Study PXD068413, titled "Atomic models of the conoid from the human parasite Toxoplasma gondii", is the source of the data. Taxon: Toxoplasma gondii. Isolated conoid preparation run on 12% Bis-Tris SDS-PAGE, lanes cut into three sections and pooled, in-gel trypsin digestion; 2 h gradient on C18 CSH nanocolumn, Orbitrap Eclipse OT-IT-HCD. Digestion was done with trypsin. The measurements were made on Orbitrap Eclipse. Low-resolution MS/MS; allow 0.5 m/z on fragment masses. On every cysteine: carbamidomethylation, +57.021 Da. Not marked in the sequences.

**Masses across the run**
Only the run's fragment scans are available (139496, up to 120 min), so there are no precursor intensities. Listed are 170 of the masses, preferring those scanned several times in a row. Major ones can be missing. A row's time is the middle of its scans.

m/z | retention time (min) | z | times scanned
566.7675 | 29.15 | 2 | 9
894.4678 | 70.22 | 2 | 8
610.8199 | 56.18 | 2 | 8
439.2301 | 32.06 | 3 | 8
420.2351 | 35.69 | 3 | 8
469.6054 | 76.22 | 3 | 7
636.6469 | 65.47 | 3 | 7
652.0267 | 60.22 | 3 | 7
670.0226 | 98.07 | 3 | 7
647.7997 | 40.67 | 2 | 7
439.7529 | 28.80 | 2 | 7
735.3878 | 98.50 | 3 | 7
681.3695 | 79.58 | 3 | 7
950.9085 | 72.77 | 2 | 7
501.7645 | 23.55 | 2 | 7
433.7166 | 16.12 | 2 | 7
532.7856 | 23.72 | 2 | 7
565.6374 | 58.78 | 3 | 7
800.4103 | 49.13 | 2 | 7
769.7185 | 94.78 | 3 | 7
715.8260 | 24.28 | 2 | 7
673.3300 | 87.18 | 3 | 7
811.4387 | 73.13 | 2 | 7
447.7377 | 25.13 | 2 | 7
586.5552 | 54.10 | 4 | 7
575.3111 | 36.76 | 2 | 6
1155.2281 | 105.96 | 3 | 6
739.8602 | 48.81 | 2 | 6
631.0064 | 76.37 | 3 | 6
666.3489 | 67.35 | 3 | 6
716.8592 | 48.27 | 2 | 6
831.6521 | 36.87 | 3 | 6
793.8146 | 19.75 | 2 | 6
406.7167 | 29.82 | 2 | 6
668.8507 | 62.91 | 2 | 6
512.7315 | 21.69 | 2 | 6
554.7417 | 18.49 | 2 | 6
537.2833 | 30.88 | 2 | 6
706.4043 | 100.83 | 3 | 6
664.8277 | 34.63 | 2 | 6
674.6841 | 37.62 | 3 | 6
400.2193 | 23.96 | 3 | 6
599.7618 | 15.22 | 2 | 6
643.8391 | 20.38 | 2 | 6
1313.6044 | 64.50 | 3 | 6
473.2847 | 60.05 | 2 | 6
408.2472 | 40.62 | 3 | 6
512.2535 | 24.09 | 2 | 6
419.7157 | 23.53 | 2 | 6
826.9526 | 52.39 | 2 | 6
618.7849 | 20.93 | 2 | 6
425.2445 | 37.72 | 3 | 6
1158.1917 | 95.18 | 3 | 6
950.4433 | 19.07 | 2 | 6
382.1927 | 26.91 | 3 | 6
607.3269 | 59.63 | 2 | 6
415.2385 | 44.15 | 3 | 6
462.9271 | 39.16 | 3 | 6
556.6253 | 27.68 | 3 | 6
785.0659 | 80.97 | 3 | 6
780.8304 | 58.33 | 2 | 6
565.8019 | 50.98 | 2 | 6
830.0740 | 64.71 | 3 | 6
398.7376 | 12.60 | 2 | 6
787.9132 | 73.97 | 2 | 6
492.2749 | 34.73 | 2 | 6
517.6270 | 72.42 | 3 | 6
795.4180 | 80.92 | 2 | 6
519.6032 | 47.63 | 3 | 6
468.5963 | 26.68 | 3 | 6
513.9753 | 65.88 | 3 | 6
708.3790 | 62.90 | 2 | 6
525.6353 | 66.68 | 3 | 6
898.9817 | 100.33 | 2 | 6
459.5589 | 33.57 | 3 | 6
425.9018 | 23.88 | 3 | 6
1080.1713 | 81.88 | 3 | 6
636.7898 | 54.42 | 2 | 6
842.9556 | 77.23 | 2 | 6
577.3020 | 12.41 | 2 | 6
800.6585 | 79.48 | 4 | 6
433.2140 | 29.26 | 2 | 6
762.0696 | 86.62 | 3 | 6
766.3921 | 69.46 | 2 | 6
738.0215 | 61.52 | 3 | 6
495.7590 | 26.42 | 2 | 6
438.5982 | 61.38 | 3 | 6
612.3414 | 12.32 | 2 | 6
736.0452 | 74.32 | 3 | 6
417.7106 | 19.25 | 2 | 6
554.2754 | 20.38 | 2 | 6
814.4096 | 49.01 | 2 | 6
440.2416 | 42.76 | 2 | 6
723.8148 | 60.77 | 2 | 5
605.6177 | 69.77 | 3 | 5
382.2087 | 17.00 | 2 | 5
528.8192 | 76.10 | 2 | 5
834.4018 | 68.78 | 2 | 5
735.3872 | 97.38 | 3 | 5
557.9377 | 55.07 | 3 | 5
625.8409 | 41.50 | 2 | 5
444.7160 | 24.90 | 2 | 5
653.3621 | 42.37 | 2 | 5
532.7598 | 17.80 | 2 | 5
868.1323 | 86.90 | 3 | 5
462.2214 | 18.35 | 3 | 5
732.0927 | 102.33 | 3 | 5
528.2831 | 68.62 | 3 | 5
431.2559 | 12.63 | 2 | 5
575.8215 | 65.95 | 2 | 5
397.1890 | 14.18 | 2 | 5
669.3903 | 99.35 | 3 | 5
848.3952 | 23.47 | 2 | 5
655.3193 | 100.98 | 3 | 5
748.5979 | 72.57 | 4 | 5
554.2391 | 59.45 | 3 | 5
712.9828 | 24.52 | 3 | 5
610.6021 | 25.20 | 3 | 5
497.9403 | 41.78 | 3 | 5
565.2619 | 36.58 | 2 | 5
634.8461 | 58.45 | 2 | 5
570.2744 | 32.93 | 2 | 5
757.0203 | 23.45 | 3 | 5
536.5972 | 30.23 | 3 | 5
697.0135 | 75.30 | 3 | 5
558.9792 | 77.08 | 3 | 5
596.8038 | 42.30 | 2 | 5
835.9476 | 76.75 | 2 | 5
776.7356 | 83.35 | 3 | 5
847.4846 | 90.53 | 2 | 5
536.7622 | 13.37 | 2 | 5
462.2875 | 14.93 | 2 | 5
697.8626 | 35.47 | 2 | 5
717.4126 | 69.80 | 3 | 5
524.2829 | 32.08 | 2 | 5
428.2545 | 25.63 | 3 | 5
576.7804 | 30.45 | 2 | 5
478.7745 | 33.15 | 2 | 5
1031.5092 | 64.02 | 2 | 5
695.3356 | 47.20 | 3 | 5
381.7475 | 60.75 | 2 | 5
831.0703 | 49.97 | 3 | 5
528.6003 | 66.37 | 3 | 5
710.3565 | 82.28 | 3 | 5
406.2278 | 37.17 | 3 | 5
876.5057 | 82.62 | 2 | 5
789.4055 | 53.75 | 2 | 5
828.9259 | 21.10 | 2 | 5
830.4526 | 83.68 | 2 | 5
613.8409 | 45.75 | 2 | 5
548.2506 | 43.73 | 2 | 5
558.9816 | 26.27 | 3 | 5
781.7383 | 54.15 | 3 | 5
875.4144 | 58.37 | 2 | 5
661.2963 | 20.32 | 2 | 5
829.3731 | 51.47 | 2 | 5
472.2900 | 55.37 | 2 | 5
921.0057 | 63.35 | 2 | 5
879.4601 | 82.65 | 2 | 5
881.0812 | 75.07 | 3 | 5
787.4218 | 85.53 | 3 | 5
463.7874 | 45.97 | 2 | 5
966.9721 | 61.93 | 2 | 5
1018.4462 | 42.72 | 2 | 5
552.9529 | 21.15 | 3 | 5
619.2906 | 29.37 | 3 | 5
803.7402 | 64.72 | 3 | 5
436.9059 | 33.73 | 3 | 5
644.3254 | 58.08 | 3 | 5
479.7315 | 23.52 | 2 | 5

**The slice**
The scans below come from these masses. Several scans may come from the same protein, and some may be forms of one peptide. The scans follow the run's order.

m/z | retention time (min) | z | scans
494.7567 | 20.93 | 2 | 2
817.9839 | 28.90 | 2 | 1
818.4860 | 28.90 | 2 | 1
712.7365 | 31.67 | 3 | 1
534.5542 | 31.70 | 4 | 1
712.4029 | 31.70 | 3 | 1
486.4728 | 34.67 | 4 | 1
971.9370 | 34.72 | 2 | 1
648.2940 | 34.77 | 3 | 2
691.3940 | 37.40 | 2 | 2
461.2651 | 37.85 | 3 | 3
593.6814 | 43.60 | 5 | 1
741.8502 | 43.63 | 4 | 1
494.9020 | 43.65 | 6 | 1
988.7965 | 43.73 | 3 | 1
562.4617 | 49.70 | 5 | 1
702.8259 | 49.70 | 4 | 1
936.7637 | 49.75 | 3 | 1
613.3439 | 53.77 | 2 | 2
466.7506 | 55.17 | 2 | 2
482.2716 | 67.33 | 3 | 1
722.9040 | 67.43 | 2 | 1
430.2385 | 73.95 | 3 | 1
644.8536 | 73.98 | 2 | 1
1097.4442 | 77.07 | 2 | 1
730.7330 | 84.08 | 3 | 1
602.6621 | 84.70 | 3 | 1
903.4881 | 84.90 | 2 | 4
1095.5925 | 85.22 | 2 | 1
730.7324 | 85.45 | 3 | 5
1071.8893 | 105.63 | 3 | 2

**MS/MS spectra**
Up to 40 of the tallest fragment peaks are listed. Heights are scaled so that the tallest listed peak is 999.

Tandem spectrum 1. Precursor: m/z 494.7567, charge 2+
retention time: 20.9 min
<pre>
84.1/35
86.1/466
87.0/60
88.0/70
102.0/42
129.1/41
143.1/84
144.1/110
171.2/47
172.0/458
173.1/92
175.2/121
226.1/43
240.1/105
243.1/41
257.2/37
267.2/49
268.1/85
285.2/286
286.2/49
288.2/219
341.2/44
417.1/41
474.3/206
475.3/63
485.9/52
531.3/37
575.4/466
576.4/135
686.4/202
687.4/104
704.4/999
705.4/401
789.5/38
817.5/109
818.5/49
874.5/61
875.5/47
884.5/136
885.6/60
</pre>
Sequences that fit:
  NGIETGEIR | 0.99
From: Uncharacterized protein (TGRH88_044710, A0A7J6JZC8)
Fragment annotation: y1 (175.2); y2 (288.2); y4 (474.3); y5 (575.4); y6 (704.4); y7 (817.5); y8 (874.5); b2 (172.0); b3 (285.2); y6-H2O (686.4); b3-H2O (267.2); b3-NH3 (268.1); a2 (144.1); a3 (257.2); precursor-H2O 2+ (485.9); Imm-L/I (86.1); y4 13C (475.3); y5 13C (576.4); y6 13C (705.4); y7 13C (818.5)

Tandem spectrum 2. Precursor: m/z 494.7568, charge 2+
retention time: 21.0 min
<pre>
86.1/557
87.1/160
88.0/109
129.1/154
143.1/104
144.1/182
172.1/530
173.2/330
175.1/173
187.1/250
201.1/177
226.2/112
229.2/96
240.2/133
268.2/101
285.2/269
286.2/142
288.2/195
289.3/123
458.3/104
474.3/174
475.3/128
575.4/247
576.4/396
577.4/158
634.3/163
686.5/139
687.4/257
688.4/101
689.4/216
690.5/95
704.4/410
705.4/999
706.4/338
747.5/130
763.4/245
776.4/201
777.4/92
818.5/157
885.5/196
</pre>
The same precursor as scan 1 and at about the same time. Shared peaks include that scan's b2, b3, y1, y2, y4, y5 and y6.
Sequences that fit:
  NGIETGEIR | 0.99
From: Uncharacterized protein (TGRH88_044710, A0A7J6JZC8)
Fragment annotation: y1 (175.1); y2 (288.2); y4 (474.3); y5 (575.4); y6 (704.4); b2 (172.1); b3 (285.2); b3-NH3 (268.2); a2 (144.1); Imm-L/I (86.1)

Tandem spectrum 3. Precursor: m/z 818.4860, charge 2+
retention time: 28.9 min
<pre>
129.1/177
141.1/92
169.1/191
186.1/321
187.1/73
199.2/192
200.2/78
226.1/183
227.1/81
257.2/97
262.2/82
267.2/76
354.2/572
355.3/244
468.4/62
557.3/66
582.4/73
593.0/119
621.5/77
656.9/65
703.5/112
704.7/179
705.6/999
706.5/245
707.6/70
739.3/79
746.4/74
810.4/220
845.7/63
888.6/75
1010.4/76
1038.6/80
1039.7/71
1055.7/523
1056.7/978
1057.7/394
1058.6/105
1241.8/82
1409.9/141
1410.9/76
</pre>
Sequences that fit:
  LLPAGKPAALTQQQAK selected as M+1 | 0.20
  LLPAGKPAALTQQ[Deamidated]QAK | 0.15
  LLPAGKPAALTQQQ[Deamidated]AK | 0.10
  LLPAGKPAALTQ[Deamidated]QQAK | 0.10
A deamidated peptide is hard to tell from a heavier isotope of the unmodified one.
From: Uncharacterized protein (TGRH88_044710, A0A7J6JZC8), if the peptide is right
Fragment annotation, taking the likeliest candidate: y6 (703.5); y10 (1055.7); y1-H2O (129.1); y10-NH3 (1038.6); a2 (199.2)

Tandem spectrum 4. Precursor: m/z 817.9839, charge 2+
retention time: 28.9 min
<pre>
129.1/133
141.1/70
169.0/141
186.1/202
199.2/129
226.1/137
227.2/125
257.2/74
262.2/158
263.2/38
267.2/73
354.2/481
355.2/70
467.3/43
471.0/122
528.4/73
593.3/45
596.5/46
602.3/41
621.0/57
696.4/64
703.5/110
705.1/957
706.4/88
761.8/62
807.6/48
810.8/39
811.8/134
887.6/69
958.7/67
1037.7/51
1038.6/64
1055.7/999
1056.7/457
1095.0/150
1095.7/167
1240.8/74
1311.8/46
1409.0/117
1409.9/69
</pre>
Sequences that fit:
  LLPAGKPAALTQQQAK | 0.99
From: Uncharacterized protein (TGRH88_044710, A0A7J6JZC8)
Fragment annotation: y5 (602.3); y6 (703.5); y8 (887.6); y9 (958.7); y10 (1055.7); y10 2+ (528.4); y12 (1240.8); y12 2+ (621.0); y13 (1311.8); y14 (1409.0); y14 2+ (705.1); y15 2+ (761.8); y1-H2O (129.1); y9-H2O 2+ (471.0); y10-H2O (1037.7); y10-NH3 (1038.6); a2 (199.2); y10 13C (1056.7); y14 13C (1409.9)

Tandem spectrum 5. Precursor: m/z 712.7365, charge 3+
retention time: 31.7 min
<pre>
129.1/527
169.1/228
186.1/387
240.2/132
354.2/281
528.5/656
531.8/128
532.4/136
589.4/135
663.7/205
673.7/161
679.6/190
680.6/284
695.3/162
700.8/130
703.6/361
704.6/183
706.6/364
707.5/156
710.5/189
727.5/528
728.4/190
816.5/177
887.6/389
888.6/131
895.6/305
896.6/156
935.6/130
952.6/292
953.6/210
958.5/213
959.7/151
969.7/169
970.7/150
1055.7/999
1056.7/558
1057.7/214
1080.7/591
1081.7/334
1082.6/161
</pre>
Sequences that fit:
  QTDRLLPAGKPAALTQQQAK selected as M+1 | 0.99
From: Uncharacterized protein (TGRH88_044710, A0A7J6JZC8)
Fragment annotation: y6 (703.6); y7 (816.5); y8 (887.6); y9 (958.5); y10 (1055.7); y10 2+ (528.5); b6 (727.5); b9 (952.6); b10 (1080.7); b11 2+ (589.4); y1-H2O (129.1); b6-NH3 (710.5); b9-NH3 (935.6); b8 or b17 2+ (895.6); precursor-H2O 3+ (706.6); y6 13C (704.6); b6 13C (728.4); y8 13C (888.6); y10 13C (1056.7); b10 13C (1081.7)

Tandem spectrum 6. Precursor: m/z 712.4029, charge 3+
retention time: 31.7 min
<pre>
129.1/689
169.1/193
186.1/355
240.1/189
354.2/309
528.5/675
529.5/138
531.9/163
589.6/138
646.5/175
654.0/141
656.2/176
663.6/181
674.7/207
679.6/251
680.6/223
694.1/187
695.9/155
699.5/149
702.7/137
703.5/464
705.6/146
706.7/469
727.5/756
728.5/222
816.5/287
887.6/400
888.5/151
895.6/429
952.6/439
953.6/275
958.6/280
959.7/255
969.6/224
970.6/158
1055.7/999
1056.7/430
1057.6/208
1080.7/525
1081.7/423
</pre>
Compared with scan 4, this peptide measures about 500.23 Da heavier. Shared peaks include that scan's y6, y8, y9, y10 and y10 2+.
Sequences that fit:
  QTDRLLPAGKPAALTQQQAK | 0.98
From: Uncharacterized protein (TGRH88_044710, A0A7J6JZC8)
Fragment annotation: y6 (703.5); y7 (816.5); y8 (887.6); y9 (958.6); y10 (1055.7); y10 2+ (528.5); b6 (727.5); b9 (952.6); b10 (1080.7); b11 2+ (589.6); y14-H2O 2+ (695.9); b10-H2O 2+ (531.9); a6 (699.5); b8 or b17 2+ (895.6); precursor-H2O 3+ (706.7); b6 13C (728.5); y8 13C (888.5); y10 13C (1056.7); b10 13C (1081.7)

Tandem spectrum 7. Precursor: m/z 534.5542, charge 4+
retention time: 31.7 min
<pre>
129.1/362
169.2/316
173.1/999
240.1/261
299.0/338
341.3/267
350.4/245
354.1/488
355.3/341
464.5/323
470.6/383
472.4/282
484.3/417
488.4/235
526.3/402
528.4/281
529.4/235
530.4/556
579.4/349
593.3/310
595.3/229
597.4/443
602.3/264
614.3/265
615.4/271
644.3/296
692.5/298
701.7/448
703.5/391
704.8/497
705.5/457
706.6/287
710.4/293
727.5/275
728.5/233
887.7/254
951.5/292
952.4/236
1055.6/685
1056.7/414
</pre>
Same neutral mass as scan 6, at another charge and at about the same time. Shared peaks include that scan's b6, y6, y10 and y10 2+.
Sequences that fit:
  QTDRLLPAGKPAALTQQQAK | 0.90
From: Uncharacterized protein (TGRH88_044710, A0A7J6JZC8)
Fragment annotation: y5 (602.3); y6 (703.5); y10 (1055.6); y10 2+ (528.4); y14 2+ (704.8); y14 3+ (470.6); b5 (614.3); b6 (727.5); y1-H2O (129.1); b6-NH3 (710.4); b17 3+ or b5-NH3 (597.4); precursor-H2O 4+ (530.4); y10 13C (1056.7)

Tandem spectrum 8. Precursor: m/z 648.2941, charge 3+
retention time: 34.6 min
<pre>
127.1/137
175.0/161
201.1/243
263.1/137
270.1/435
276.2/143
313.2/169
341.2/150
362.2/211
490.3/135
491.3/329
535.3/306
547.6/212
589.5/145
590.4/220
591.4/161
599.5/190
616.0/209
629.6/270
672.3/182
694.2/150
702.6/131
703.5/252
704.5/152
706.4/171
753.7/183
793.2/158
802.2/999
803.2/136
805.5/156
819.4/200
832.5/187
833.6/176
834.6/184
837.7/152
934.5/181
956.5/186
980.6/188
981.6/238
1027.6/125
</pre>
Sequences that fit:
  GPDAPTFTEAHFHTGSDR | 0.99
From: Uncharacterized protein (TGRH88_044710, A0A7J6JZC8)
Fragment annotation: y1 (175.0); y5 (535.3); y6 (672.3); y7 (819.4); y8 (956.5); y9 (1027.6); y13 2+ (753.7); y14 2+ (802.2); y15 2+ (837.7); b3 (270.1); b4 (341.2); y17-H2O 2+ (934.5); a2 (127.1); y11 2+ or y17 3+ (629.6)

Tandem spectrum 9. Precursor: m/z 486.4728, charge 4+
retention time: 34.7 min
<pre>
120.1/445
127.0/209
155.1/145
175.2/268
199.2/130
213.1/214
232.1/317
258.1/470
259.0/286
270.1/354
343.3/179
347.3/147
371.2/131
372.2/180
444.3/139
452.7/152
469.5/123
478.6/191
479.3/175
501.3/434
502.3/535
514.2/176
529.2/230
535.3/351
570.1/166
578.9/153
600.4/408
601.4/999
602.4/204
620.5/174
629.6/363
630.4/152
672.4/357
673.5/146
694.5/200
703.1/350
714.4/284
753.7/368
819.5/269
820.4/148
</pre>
The same neutral mass as scan 8, in a different charge state and at about the same time. Shared peaks include that scan's b3, y1, y5, y6, y7 and y13 2+.
Sequences that fit:
  GPDAPTFTEAHFHTGSDR | 0.99
From: Uncharacterized protein (TGRH88_044710, A0A7J6JZC8)
Fragment annotation: y1 (175.2); y5 (535.3); y6 (672.4); y7 (819.5); y9 2+ (514.2); y9 3+ (343.3); y10 2+ (578.9); y11 2+ (629.6); y12 2+ (703.1); y13 2+ (753.7); b2 (155.1); b3 (270.1); Imm-F (120.1); y6 13C (673.5); y7 13C (820.4)

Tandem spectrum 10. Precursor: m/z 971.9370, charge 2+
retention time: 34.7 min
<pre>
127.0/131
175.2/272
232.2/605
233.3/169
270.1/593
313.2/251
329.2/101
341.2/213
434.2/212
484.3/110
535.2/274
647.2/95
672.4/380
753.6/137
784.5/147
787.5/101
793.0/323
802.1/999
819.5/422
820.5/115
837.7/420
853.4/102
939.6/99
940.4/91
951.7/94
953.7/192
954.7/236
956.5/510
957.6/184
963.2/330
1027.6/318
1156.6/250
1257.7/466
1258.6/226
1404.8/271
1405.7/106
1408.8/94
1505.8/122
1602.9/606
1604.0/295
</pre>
Same neutral mass as scan 8, at another charge and at about the same time. Recurring here: that scan's y5, y6, y7, y8, y9, y13 2+, y14 2+ and y15 2+.
Sequences that fit:
  GPDAPTFTEAHFHTGSDR | 0.99
From: Uncharacterized protein (TGRH88_044710, A0A7J6JZC8)
Fragment annotation: y1 (175.2); y4 (434.2); y5 (535.2); y6 (672.4); y7 (819.5); y8 (956.5); y9 (1027.6); y10 (1156.6); y11 (1257.7); y12 (1404.8); y13 (1505.8); y13 2+ (753.6); y14 (1602.9); y14 2+ (802.1); y15 2+ (837.7); b3 (270.1); b4 (341.2); b8 (787.5); b13 (1408.8); y14-H2O 2+ (793.0); a2 (127.0); a4 (313.2); precursor-H2O 2+ (963.2); y7 13C (820.5); y8 13C (957.6); y11 13C (1258.6); y12 13C (1405.7); y14 13C (1604.0)

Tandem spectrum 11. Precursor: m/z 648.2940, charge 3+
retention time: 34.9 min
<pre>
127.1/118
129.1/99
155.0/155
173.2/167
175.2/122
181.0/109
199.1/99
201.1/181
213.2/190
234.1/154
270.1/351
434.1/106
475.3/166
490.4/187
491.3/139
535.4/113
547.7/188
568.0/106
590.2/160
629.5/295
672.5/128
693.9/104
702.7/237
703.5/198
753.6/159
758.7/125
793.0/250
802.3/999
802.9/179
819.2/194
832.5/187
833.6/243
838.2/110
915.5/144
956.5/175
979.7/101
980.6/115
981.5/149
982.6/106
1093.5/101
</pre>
The same precursor as scan 8 and at about the same time. Recurring here: that scan's b3, y1, y5, y6, y8, y13 2+ and y14 2+.
Sequences that fit:
  GPDAPTFTEAHFHTGSDR | 0.99
From: Uncharacterized protein (TGRH88_044710, A0A7J6JZC8)
Fragment annotation: y1 (175.2); y4 (434.1); y5 (535.4); y6 (672.5); y8 (956.5); y12 2+ (702.7); y13 2+ (753.6); y14 2+ (802.3); b2 (155.0); b3 (270.1); y14-H2O 2+ (793.0); a2 (127.1); y11 2+ or y17 3+ (629.5)

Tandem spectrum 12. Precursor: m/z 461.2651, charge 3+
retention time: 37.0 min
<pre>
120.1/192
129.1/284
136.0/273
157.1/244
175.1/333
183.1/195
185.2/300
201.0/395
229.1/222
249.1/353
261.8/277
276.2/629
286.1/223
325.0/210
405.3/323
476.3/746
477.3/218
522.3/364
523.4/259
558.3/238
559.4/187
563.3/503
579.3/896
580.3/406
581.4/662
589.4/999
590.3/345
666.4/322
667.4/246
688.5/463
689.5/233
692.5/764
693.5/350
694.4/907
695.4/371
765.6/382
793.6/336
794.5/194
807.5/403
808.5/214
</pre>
Sequences that fit:
  REPPTLVLAETR | 0.99
From: Uncharacterized protein (TGRH88_044710, A0A7J6JZC8)
Fragment annotation: y1 (175.1); y2 (276.2); y3 (405.3); y4 (476.3); y5 (589.4); y6 (688.5); b2 (286.1); b5 (581.4); b6 (694.4); b7 (793.6); y1-H2O (157.1); b5-H2O (563.3); a1 (129.1); y4 13C (477.3); y5 13C (590.3); y6 13C (689.5); b6 13C (695.4); b7 13C (794.5)

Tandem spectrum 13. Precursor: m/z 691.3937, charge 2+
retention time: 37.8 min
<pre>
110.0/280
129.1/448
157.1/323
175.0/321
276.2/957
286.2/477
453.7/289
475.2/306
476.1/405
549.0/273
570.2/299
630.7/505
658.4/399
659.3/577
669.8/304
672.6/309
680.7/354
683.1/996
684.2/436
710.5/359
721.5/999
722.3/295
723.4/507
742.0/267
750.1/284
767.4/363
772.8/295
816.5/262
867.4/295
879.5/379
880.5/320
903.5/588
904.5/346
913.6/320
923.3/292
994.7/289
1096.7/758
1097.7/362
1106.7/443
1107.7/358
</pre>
Same neutral mass as scan 12, in a different charge state. The peaks in common include scan 12's b2, y1, y2 and y4.
Sequences that fit:
  REPPTLVLAETR | 0.90
From: Uncharacterized protein (TGRH88_044710, A0A7J6JZC8)
Fragment annotation: y1 (175.0); y2 (276.2); y4 (476.1); y10 (1096.7); y10 2+ (549.0); b2 (286.2); b8 2+ (453.7); b10 (1106.7); y1-H2O (157.1); a1 (129.1); y10 13C (1097.7); b10 13C (1107.7)

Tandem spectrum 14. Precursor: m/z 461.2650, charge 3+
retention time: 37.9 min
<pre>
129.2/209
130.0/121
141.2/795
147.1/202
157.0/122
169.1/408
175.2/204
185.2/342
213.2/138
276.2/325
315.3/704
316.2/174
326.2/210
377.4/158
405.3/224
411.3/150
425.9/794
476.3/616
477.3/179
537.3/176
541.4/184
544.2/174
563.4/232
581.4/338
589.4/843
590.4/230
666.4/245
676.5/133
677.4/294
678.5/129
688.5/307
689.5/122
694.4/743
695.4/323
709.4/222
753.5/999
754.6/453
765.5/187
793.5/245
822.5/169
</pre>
The same precursor as scan 12. Recurring here: scan 12's b6, b7, y1, y2, y3, y4, y5 and y6.
Sequences that fit:
  REPPTLVLAETR | 0.99
From: Uncharacterized protein (TGRH88_044710, A0A7J6JZC8)
Fragment annotation: y1 (175.2); y2 (276.2); y3 (405.3); y4 (476.3); y5 (589.4); y6 (688.5); b5 (581.4); b6 (694.4); b7 (793.5); b5-H2O (563.4); b6-NH3 (677.4); a1 (129.2); y4 13C (477.3); y5 13C (590.4); b6-NH3 13C (678.5); y6 13C (689.5); b6 13C (695.4)

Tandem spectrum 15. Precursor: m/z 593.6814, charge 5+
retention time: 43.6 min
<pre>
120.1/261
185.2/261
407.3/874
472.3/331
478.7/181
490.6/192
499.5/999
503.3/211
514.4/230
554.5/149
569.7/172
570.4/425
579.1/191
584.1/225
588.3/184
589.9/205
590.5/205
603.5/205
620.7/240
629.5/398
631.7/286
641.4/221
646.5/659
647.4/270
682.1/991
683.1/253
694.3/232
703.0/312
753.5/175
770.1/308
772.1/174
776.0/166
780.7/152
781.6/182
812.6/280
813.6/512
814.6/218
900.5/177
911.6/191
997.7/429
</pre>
Against scan 9, this peptide measures about 1021.51 Da heavier. Recurring here: scan 9's y9 2+, y10 2+, y12 2+ and y13 2+.
Sequences that fit:
  RWEPAPERGPDAPTFTEAHFHTGSDR | 0.90
From: Uncharacterized protein (TGRH88_044710, A0A7J6JZC8)
Fragment annotation: y8 2+ (478.7); y9 2+ (514.4); y10 2+ (579.1); y12 2+ (703.0); y13 2+ (753.5); y21 3+ (776.0); b3 (472.3); b11 2+ (646.5); b12 2+ (682.1); b14 2+ (780.7); b15 3+ (570.4); b14-H2O 2+ (772.1); y17 3+ or y11 2+ (629.5); Imm-F (120.1)

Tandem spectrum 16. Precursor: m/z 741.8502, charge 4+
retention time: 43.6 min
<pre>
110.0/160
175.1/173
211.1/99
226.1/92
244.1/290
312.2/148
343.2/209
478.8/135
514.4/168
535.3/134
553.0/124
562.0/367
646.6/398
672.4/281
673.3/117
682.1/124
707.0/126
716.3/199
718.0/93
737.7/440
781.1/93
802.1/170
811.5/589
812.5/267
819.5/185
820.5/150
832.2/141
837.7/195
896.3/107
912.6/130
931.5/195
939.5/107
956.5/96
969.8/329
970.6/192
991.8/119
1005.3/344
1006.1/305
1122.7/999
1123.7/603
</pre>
Same neutral mass as scan 15, at another charge and at about the same time. Recurring here: that scan's b11 2+, b12 2+, b14 2+, y8 2+ and y9 2+.
Sequences that fit:
  RWEPAPERGPDAPTFTEAHFHTGSDR | 0.90
From: Uncharacterized protein (TGRH88_044710, A0A7J6JZC8)
Fragment annotation: y1 (175.1); y5 (535.3); y6 (672.4); y7 (819.5); y8 (956.5); y8 2+ (478.8); y9 2+ (514.4); y14 2+ (802.1); y15 2+ (837.7); b2 (343.2); b11 2+ (646.6); b12 2+ (682.1); b14 2+ (781.1); b17 2+ (969.8); b18 2+ (1005.3); b19 3+ (716.3); y8-NH3 (939.5); precursor-H2O 4+ (737.7); Imm-H (110.0); y6 13C (673.3)

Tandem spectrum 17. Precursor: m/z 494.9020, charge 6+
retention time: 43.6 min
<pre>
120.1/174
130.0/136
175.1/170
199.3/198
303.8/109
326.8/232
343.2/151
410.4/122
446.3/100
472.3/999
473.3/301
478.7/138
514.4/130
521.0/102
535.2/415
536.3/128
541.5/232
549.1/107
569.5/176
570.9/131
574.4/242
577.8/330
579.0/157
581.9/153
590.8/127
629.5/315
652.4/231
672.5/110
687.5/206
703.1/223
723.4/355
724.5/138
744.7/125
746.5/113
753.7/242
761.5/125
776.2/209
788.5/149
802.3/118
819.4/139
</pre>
Same neutral mass as scan 15, in a different charge state and at about the same time. The peaks in common include scan 15's b3, y9 2+, y12 2+ and y13 2+.
Sequences that fit:
  RWEPAPERGPDAPTFTEAHFHTGSDR | 0.99
From: Uncharacterized protein (TGRH88_044710, A0A7J6JZC8)
Fragment annotation: y1 (175.1); y5 (535.2); y7 (819.4); y7 2+ (410.4); y9 2+ (514.4); y12 2+ (703.1); y13 2+ (753.7); b2 (343.2); b3 (472.3); y17 3+ or y11 2+ (629.5); Imm-F (120.1); b3 13C (473.3); y5 13C (536.3)

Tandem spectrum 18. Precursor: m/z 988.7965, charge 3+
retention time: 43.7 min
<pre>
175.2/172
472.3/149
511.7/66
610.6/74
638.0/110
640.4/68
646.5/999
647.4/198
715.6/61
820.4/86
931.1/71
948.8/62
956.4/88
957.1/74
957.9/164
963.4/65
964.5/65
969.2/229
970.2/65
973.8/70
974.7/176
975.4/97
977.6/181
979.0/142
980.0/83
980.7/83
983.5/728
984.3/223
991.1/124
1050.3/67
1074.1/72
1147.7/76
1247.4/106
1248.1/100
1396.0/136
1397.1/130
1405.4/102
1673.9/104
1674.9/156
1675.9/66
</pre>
The same neutral mass as scan 16, in a different charge state and at about the same time. Recurring here: scan 16's b11 2+, y1 and y8.
Sequences that fit:
  RWEPAPERGPDAPTFTEAHFHTGSDR | 0.90
From: Uncharacterized protein (TGRH88_044710, A0A7J6JZC8)
Fragment annotation: y1 (175.2); y8 (956.4); y15 (1673.9); y19 2+ (1050.3); y23 2+ (1247.4); b3 (472.3); b5 (640.4); b8 2+ (511.7); b11 2+ (646.5); b17 2+ (969.2); b25 2+ or y25-H2O 2+ (1396.0)

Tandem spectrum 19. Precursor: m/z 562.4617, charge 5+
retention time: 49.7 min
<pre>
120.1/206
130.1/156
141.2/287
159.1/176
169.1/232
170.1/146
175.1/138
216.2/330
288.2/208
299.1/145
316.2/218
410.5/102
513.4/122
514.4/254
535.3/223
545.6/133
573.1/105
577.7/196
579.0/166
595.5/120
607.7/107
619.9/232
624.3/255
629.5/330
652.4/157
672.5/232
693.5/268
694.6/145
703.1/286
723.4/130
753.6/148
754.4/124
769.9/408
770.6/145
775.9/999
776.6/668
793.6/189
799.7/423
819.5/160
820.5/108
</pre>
Relative to scan 17, this peptide measures about 156.10 Da lighter. The peaks in common include scan 17's y1, y5, y7, y7 2+, y9 2+ and y13 2+. Shifted by that mass: scan 17's b3 to 316.2 (b2 here).
Sequences that fit:
  WEPAPERGPDAPTFTEAHFHTGSDR | 0.99
From: Uncharacterized protein (TGRH88_044710, A0A7J6JZC8)
Fragment annotation: y1 (175.1); y5 (535.3); y6 (672.5); y7 (819.5); y7 2+ (410.5); y9 2+ (514.4); y10 2+ (579.0); y13 2+ (753.6); y21 3+ (775.9); y22 3+ (799.7); b2 (316.2); b12 2+ (652.4); b14 2+ (776.6); a2 (288.2); y17 3+ or y11 2+ (629.5); y12 2+ or b13 2+ (703.1); Imm-F (120.1); Imm-W (159.1); y7 13C (820.5)

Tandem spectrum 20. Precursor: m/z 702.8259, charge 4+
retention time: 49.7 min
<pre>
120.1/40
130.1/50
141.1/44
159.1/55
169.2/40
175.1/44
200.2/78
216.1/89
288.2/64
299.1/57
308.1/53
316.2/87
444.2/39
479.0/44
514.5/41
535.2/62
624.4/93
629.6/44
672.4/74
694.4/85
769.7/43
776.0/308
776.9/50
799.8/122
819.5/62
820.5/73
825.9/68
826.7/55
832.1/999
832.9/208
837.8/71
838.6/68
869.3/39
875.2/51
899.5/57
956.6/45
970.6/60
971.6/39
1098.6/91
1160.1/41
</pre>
Same neutral mass as scan 19, in a different charge state and at about the same time. Shared peaks include that scan's b2, y1, y6, y7, y9 2+, y21 3+ and y22 3+.
Sequences that fit:
  WEPAPERGPDAPTFTEAHFHTGSDR | 0.99
From: Uncharacterized protein (TGRH88_044710, A0A7J6JZC8)
Fragment annotation: y1 (175.1); y6 (672.4); y7 (819.5); y8 (956.6); y8 2+ (479.0); y9 2+ (514.5); y15 2+ (837.8); y21 3+ (776.0); y22 3+ (799.8); y23 3+ (832.1); b2 (316.2); a2 (288.2); Imm-F (120.1)

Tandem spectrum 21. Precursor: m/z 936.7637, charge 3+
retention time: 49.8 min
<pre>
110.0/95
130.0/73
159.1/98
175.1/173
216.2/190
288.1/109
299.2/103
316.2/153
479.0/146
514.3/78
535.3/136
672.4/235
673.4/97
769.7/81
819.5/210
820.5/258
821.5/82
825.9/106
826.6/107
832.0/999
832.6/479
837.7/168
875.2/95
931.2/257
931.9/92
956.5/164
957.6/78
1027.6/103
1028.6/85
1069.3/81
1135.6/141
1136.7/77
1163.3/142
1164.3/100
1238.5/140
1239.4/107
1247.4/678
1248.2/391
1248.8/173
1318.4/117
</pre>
The same neutral mass as scan 19, at another charge and at about the same time. Shared peaks include scan 19's b2, y1, y5, y6, y7 and y9 2+.
Sequences that fit:
  WEPAPERGPDAPTFTEAHFHTGSDR | 0.90
From: Uncharacterized protein (TGRH88_044710, A0A7J6JZC8)
Fragment annotation: y1 (175.1); y5 (535.3); y6 (672.4); y7 (819.5); y8 (956.5); y8 2+ (479.0); y9 (1027.6); y9 2+ (514.3); y15 2+ (837.7); y21 2+ (1163.3); y23 2+ (1247.4); y23 3+ (832.0); y24 3+ (875.2); b2 (316.2); b10 (1135.6); b19 2+ (1069.3); a2 (288.1); precursor-H2O 3+ (931.2); Imm-H (110.0); y6 13C (673.4); y8 13C (957.6); y9 13C (1028.6); b10 13C (1136.7)

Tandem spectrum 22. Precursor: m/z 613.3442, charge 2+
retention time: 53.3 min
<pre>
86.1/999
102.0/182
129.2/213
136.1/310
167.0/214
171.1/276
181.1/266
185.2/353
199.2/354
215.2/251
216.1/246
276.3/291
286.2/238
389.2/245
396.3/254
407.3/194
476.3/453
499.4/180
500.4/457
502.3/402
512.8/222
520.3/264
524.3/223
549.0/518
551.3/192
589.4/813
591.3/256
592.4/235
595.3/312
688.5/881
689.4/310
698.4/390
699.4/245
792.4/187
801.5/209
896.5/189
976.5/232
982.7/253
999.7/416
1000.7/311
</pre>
Against scan 13, this peptide measures about 156.10 Da lighter. Shared peaks include scan 13's y2, y4 and y10 2+.
Sequences that fit:
  EPPTLVLAETR | 0.99
From: Uncharacterized protein (TGRH88_044710, A0A7J6JZC8)
Fragment annotation: y2 (276.3); y4 (476.3); y5 (589.4); y6 (688.5); y7 (801.5); y9 (999.7); y9 2+ (500.4); y10 2+ (549.0); y5-H2O 2+ (286.2); y9-NH3 (982.7); b4-H2O (407.3); b5-H2O (520.3); a1 (102.0); a2 (199.2); Imm-L/I (86.1); y6 13C (689.4); y9 13C (1000.7)

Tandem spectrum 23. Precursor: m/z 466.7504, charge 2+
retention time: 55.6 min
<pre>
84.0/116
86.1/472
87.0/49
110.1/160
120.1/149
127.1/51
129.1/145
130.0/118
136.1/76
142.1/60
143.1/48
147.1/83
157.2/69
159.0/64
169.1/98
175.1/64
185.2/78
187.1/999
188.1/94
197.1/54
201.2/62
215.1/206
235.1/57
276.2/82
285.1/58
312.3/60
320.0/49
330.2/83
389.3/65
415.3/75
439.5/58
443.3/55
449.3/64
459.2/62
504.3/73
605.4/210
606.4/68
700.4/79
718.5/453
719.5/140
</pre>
Sequences that fit:
  DVLTDLEK | 0.99
From: Uncharacterized protein (TGRH88_044710, A0A7J6JZC8)
Fragment annotation: y1 (147.1); y2 (276.2); y3 (389.3); y4 (504.3); y5 (605.4); y6 (718.5); b2 (215.1); y1-H2O (129.1); y6-H2O (700.4); b2-H2O (197.1); a2 (187.1); Imm-L/I (86.1); y5 13C (606.4); y6 13C (719.5)

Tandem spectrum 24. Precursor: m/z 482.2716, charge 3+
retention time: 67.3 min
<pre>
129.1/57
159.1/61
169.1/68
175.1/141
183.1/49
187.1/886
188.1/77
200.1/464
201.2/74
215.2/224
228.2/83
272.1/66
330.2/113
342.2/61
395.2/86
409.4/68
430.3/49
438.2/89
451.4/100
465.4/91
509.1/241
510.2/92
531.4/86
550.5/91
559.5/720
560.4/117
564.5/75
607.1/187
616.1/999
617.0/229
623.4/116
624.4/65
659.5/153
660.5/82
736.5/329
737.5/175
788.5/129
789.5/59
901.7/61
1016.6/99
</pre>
Against scan 23, the neutral mass is about 512.31 Da heavier. Shared peaks include scan 23's b2. Moved by the same mass: that scan's y1 to 659.5 (y5 here), y2 to 788.5 (y6 here), y3 to 901.7 (y7 here), y4 to 1016.6 (y8 here).
Sequences that fit:
  DVLTDLEKEVKR | 0.99
From: Uncharacterized protein (TGRH88_044710, A0A7J6JZC8)
Fragment annotation: y1 (175.1); y4 (531.4); y5 (659.5); y5 2+ (330.2); y6 (788.5); y6 2+ (395.2); y7 (901.7); y7 2+ (451.4); y8 (1016.6); y8 2+ (509.1); y9 2+ (559.5); y10 2+ (616.1); b2 (215.2); y9-H2O 2+ (550.5); y10-H2O 2+ (607.1); a2 (187.1); y5 13C (660.5); y6 13C (789.5)

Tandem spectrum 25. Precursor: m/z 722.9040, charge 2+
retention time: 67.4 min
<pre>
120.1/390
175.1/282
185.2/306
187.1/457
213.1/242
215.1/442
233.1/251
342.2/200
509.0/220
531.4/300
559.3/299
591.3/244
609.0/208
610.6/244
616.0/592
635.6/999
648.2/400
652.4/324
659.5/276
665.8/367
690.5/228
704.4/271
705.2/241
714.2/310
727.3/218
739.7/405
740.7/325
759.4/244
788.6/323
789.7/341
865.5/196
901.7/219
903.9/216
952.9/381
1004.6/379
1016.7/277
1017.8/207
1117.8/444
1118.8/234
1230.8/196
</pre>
Same neutral mass as scan 24, in a different charge state and at about the same time. Shared peaks include scan 24's y4, y5, y6, y7, y8, y8 2+, y9 2+ and y10 2+.
Sequences that fit:
  DVLTDLEKEVKR | 0.99
From: Uncharacterized protein (TGRH88_044710, A0A7J6JZC8)
Fragment annotation: y1 (175.1); y4 (531.4); y5 (659.5); y6 (788.6); y7 (901.7); y8 (1016.7); y8 2+ (509.0); y9 (1117.8); y9 2+ (559.3); y10 (1230.8); y10 2+ (616.0); y11 2+ (665.8); b2 (215.1); a2 (187.1); precursor-H2O 2+ (714.2); y8 13C (1017.8); y9 13C (1118.8)

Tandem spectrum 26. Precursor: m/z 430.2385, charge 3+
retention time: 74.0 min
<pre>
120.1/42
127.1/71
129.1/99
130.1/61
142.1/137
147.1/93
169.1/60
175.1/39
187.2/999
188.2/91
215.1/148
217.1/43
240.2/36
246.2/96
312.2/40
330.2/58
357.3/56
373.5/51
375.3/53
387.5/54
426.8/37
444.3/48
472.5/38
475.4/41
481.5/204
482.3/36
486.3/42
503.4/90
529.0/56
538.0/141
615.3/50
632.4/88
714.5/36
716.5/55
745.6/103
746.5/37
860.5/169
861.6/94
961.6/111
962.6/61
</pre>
Against scan 24, this peptide measures about 156.10 Da lighter. The peaks in common include that scan's b2. Moved by the same mass, divided by the ion's charge: that scan's y4 to 375.3 (y3 here), y5 to 503.4 (y4 here), y6 to 632.4 (y5 here), y7 to 745.6 (y6 here), y7 2+ to 373.5 (y6 2+ here).
Sequences that fit:
  DVLTDLEKEVK | 0.99
From: Uncharacterized protein (TGRH88_044710, A0A7J6JZC8)
Fragment annotation: y1 (147.1); y2 (246.2); y3 (375.3); y4 (503.4); y5 (632.4); y6 (745.6); y6 2+ (373.5); y7 (860.5); y8 (961.6); y8 2+ (481.5); y9 2+ (538.0); b2 (215.1); y1-H2O (129.1); y3-H2O (357.3); y4-NH3 (486.3); y5-NH3 (615.3); y8-H2O 2+ (472.5); y9-H2O 2+ (529.0); a2 (187.2); y6 13C (746.5); y7 13C (861.6); y8 13C (962.6)

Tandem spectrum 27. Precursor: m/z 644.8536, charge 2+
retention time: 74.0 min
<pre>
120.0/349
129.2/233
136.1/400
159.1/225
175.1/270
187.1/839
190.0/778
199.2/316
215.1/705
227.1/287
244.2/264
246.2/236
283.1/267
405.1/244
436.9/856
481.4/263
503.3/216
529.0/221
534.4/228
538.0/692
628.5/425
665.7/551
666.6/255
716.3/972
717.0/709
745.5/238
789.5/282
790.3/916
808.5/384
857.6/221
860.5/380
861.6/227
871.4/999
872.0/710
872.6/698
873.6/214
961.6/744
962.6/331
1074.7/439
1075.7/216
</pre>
Same neutral mass as scan 26, in a different charge state and at about the same time. Recurring here: that scan's b2, y2, y4, y6, y7, y8, y8 2+ and y9 2+.
Sequences that fit:
  DVLTDLEKEVK | 0.99
From: Uncharacterized protein (TGRH88_044710, A0A7J6JZC8)
Fragment annotation: y2 (246.2); y4 (503.3); y6 (745.5); y7 (860.5); y8 (961.6); y8 2+ (481.4); y9 (1074.7); y9 2+ (538.0); b2 (215.1); y1-H2O (129.2); y9-H2O 2+ (529.0); a2 (187.1); y7 13C (861.6); y8 13C (962.6); y9 13C (1075.7)

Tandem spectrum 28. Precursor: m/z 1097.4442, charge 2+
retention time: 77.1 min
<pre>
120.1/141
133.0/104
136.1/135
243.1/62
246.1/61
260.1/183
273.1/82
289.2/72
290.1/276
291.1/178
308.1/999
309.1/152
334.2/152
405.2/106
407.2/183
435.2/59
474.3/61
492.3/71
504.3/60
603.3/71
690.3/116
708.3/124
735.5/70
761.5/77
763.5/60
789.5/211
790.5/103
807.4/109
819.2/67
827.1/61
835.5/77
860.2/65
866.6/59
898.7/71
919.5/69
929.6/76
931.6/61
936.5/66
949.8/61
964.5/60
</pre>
Sequences that fit:
  DAFASDTVETDNSVDGYVCE | 0.90
From: Uncharacterized protein (TGRH88_044710, A0A7J6JZC8)
Fragment annotation: y2 (308.1); y3 (407.2); b3 (334.2); b4 (405.2); b5 (492.3); b7 (708.3); b8 (807.4); b9 (936.5); y2-H2O (290.1); b5-H2O (474.3); b7-H2O (690.3); b8-H2O (789.5); Imm-F (120.1); Imm-Y (136.1); b8-H2O 13C (790.5)

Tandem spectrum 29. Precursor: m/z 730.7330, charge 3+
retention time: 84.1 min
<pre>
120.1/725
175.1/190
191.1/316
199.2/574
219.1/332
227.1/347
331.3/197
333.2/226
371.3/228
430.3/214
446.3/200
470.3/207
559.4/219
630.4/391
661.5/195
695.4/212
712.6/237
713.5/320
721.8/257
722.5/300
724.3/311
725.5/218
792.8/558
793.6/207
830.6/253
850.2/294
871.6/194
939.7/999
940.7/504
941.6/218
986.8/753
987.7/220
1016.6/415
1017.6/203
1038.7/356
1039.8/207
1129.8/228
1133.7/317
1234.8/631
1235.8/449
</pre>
Sequences that fit:
  FASSVDPTTFVVPTPLKLDR | 0.90
From: Uncharacterized protein (TGRH88_044710, A0A7J6JZC8)
Fragment annotation: y1 (175.1); y6 2+ (371.3); y8 (939.7); y8 2+ (470.3); y9 (1038.7); y14 2+ (792.8); y15 2+ (850.2); y18 2+ (986.8); b2 (219.1); b16 2+ (830.6); a2 (191.1); Imm-F (120.1); y8 13C (940.7); y9 13C (1039.8)

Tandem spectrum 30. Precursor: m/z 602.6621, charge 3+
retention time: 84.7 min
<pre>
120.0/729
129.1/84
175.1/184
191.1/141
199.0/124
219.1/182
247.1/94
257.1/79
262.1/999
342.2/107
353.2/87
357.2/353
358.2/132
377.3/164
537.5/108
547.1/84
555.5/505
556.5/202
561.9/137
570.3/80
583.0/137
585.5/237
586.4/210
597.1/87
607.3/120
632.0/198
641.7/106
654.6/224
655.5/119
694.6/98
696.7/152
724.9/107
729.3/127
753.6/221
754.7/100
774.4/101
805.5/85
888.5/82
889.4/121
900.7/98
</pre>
Relative to scan 29, the neutral mass is about 384.21 Da lighter. The peaks in common include scan 29's b2. Shifted by that mass: that scan's y8 to 555.5 (y5 here), y9 to 654.6 (y6 here).
Sequences that fit:
  FASSVDPTTFVVPTPLK | 0.99
From: Uncharacterized protein (TGRH88_044710, A0A7J6JZC8)
Fragment annotation: y3 (357.2); y5 (555.5); y6 (654.6); y7 (753.6); y7 2+ (377.3); y8 (900.7); b2 (219.1); b6 (607.3); b8 (805.5); y1-H2O (129.1); a2 (191.1); precursor-H2O 3+ (597.1); Imm-F (120.0); y5 13C (556.5); y6 13C (655.5); y7 13C (754.7)

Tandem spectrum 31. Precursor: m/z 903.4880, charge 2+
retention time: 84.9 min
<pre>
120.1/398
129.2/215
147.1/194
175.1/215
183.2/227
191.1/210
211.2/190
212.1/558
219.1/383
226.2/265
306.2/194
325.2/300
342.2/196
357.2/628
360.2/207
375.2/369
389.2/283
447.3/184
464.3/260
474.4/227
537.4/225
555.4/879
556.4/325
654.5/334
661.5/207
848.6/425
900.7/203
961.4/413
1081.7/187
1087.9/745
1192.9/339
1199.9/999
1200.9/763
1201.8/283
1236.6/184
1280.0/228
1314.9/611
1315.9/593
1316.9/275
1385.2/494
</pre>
Same neutral mass as scan 30, in a different charge state and at about the same time. The peaks in common include that scan's b2, y3, y5, y6 and y8.
Sequences that fit:
  FASSVDPTTFVVPTPLK | 0.99
From: Uncharacterized protein (TGRH88_044710, A0A7J6JZC8)
Fragment annotation: y1 (147.1); y3 (357.2); y5 (555.4); y6 (654.5); y8 (900.7); y11 (1199.9); y12 (1314.9); b2 (219.1); b3 (306.2); y1-H2O (129.2); y5-H2O (537.4); b4-H2O (375.2); b5-H2O (474.4); a2 (191.1); a5 (464.3); y5 13C (556.4); y11 13C (1200.9); y12 13C (1315.9)

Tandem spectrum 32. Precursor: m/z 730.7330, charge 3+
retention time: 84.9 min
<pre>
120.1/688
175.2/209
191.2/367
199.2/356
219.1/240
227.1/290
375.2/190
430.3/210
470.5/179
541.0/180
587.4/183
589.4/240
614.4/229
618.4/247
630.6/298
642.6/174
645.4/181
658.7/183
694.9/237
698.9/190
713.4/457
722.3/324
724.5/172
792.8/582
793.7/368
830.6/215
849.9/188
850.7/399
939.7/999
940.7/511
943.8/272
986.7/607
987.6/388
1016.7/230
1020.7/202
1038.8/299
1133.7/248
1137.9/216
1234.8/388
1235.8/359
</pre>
Same precursor as scan 29. The peaks in common include that scan's b16 2+, y1, y8, y8 2+, y9, y14 2+, y15 2+ and y18 2+.
Sequences that fit:
  FASSVDPTTFVVPTPLKLDR | 0.90
From: Uncharacterized protein (TGRH88_044710, A0A7J6JZC8)
Fragment annotation: y1 (175.2); y8 (939.7); y8 2+ (470.5); y9 (1038.8); y10 (1137.9); y14 2+ (792.8); y15 2+ (849.9); y18 2+ (986.7); b2 (219.1); b16 2+ (830.6); y6-NH3 (724.5); y9-H2O (1020.7); b4-H2O (375.2); b6-H2O (589.4); a2 (191.2); Imm-F (120.1); y8 13C (940.7)

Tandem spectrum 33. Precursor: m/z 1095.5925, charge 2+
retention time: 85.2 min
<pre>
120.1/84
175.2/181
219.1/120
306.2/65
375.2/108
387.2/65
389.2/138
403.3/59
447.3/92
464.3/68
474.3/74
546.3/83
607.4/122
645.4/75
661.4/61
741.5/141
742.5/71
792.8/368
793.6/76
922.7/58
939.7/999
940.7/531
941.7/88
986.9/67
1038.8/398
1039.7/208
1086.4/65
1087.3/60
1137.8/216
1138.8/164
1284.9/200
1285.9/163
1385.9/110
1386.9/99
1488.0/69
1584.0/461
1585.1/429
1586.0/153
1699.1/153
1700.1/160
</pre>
Same neutral mass as scan 29, in a different charge state. Recurring here: scan 29's b2, y1, y8, y9, y14 2+ and y18 2+.
Sequences that fit:
  FASSVDPTTFVVPTPLKLDR | 0.99
From: Uncharacterized protein (TGRH88_044710, A0A7J6JZC8)
Fragment annotation: y1 (175.2); y3 (403.3); y6 (741.5); y8 (939.7); y9 (1038.8); y10 (1137.8); y11 (1284.9); y12 (1385.9); y14 (1584.0); y14 2+ (792.8); y15 (1699.1); y18 2+ (986.9); b2 (219.1); b3 (306.2); b6 (607.4); y8-NH3 (922.7); b4-H2O (375.2); b5-H2O (474.3); a5 (464.3); y6 13C (742.5); y8 13C (940.7); y9 13C (1039.7); y10 13C (1138.8); y11 13C (1285.9); y12 13C (1386.9); y14 13C (1585.1); y15 13C (1700.1)

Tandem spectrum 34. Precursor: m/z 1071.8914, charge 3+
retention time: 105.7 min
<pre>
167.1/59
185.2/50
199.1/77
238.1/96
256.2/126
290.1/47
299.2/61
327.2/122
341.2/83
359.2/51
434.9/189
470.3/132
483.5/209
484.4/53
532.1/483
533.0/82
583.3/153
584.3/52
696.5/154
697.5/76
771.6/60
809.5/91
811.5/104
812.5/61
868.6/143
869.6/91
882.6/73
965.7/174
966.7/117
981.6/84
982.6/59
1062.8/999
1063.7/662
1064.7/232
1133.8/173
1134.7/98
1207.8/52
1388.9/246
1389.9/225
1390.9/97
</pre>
Sequences that fit:
  IIPNEEIIDAVCESELPSAAPPPPTIWVR | 0.90
From: Uncharacterized protein (TGRH88_044710, A0A7J6JZC8)
Fragment annotation: y6 (771.6); y7 (868.6); y7 2+ (434.9); y8 (965.7); y8 2+ (483.5); y9 (1062.8); y9 2+ (532.1); y10 (1133.8); b6 (696.5); b7 (809.5); b11 (1207.8); y2-H2O (256.2); a2 (199.1); y13 or y25 2+ (1388.9); b6 13C (697.5); y7 13C (869.6); y8 13C (966.7); y9 13C (1063.7); y10 13C (1134.7)

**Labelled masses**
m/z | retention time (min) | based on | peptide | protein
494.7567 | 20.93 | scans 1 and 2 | NGIETGEIR | Uncharacterized protein (A0A7J6JZC8)
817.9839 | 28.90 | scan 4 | LLPAGKPAALTQQQAK | Uncharacterized protein (A0A7J6JZC8)
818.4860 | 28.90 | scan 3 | LLPAGKPAALTQQQAK selected as M+1 (only a guess) | Uncharacterized protein (A0A7J6JZC8), if the peptide is right
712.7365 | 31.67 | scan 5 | QTDRLLPAGKPAALTQQQAK selected as M+1 | Uncharacterized protein (A0A7J6JZC8)
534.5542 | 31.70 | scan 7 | QTDRLLPAGKPAALTQQQAK | Uncharacterized protein (A0A7J6JZC8)
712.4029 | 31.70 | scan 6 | QTDRLLPAGKPAALTQQQAK | Uncharacterized protein (A0A7J6JZC8)
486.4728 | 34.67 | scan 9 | GPDAPTFTEAHFHTGSDR | Uncharacterized protein (A0A7J6JZC8)
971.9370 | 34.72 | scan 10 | GPDAPTFTEAHFHTGSDR | Uncharacterized protein (A0A7J6JZC8)
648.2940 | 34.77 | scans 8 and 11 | GPDAPTFTEAHFHTGSDR | Uncharacterized protein (A0A7J6JZC8)
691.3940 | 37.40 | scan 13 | REPPTLVLAETR | Uncharacterized protein (A0A7J6JZC8)
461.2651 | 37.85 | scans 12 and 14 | REPPTLVLAETR | Uncharacterized protein (A0A7J6JZC8)
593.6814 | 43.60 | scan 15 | RWEPAPERGPDAPTFTEAHFHTGSDR | Uncharacterized protein (A0A7J6JZC8)
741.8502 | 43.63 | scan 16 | RWEPAPERGPDAPTFTEAHFHTGSDR | Uncharacterized protein (A0A7J6JZC8)
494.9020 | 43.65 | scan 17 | RWEPAPERGPDAPTFTEAHFHTGSDR | Uncharacterized protein (A0A7J6JZC8)
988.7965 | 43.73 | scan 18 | RWEPAPERGPDAPTFTEAHFHTGSDR | Uncharacterized protein (A0A7J6JZC8)
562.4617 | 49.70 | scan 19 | WEPAPERGPDAPTFTEAHFHTGSDR | Uncharacterized protein (A0A7J6JZC8)
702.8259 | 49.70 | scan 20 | WEPAPERGPDAPTFTEAHFHTGSDR | Uncharacterized protein (A0A7J6JZC8)
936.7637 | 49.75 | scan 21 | WEPAPERGPDAPTFTEAHFHTGSDR | Uncharacterized protein (A0A7J6JZC8)
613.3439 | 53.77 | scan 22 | EPPTLVLAETR | Uncharacterized protein (A0A7J6JZC8)
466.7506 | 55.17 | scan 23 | DVLTDLEK | Uncharacterized protein (A0A7J6JZC8)
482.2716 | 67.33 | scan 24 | DVLTDLEKEVKR | Uncharacterized protein (A0A7J6JZC8)
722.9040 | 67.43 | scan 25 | DVLTDLEKEVKR | Uncharacterized protein (A0A7J6JZC8)
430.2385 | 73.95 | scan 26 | DVLTDLEKEVK | Uncharacterized protein (A0A7J6JZC8)
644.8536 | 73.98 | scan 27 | DVLTDLEKEVK | Uncharacterized protein (A0A7J6JZC8)
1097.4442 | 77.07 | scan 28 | DAFASDTVETDNSVDGYVCE | Uncharacterized protein (A0A7J6JZC8)
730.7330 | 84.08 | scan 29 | FASSVDPTTFVVPTPLKLDR | Uncharacterized protein (A0A7J6JZC8)
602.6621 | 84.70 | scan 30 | FASSVDPTTFVVPTPLK | Uncharacterized protein (A0A7J6JZC8)
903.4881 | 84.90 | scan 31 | FASSVDPTTFVVPTPLK | Uncharacterized protein (A0A7J6JZC8)
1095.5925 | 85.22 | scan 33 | FASSVDPTTFVVPTPLKLDR | Uncharacterized protein (A0A7J6JZC8)
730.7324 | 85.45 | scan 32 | FASSVDPTTFVVPTPLKLDR | Uncharacterized protein (A0A7J6JZC8)
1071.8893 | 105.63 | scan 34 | IIPNEEIIDAVCESELPSAAPPPPTIWVR | Uncharacterized protein (A0A7J6JZC8)

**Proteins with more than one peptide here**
- Scans 1, 2, 4, 5, 6, 7, 8, 9, 10, 11, 12, 13, 14, 15, 16, 17, 18, 19, 20, 21, 22, 23, 24, 25, 26, 27, 28, 29, 30, 31, 32, 33 and 34: 15 peptides of Uncharacterized protein (TGRH88_044710, A0A7J6JZC8). These scans cover residues 835-863, 866-911, 917-936, 949-957 and 968-1010 of its 1010 residues. Scan 3 may belong here too.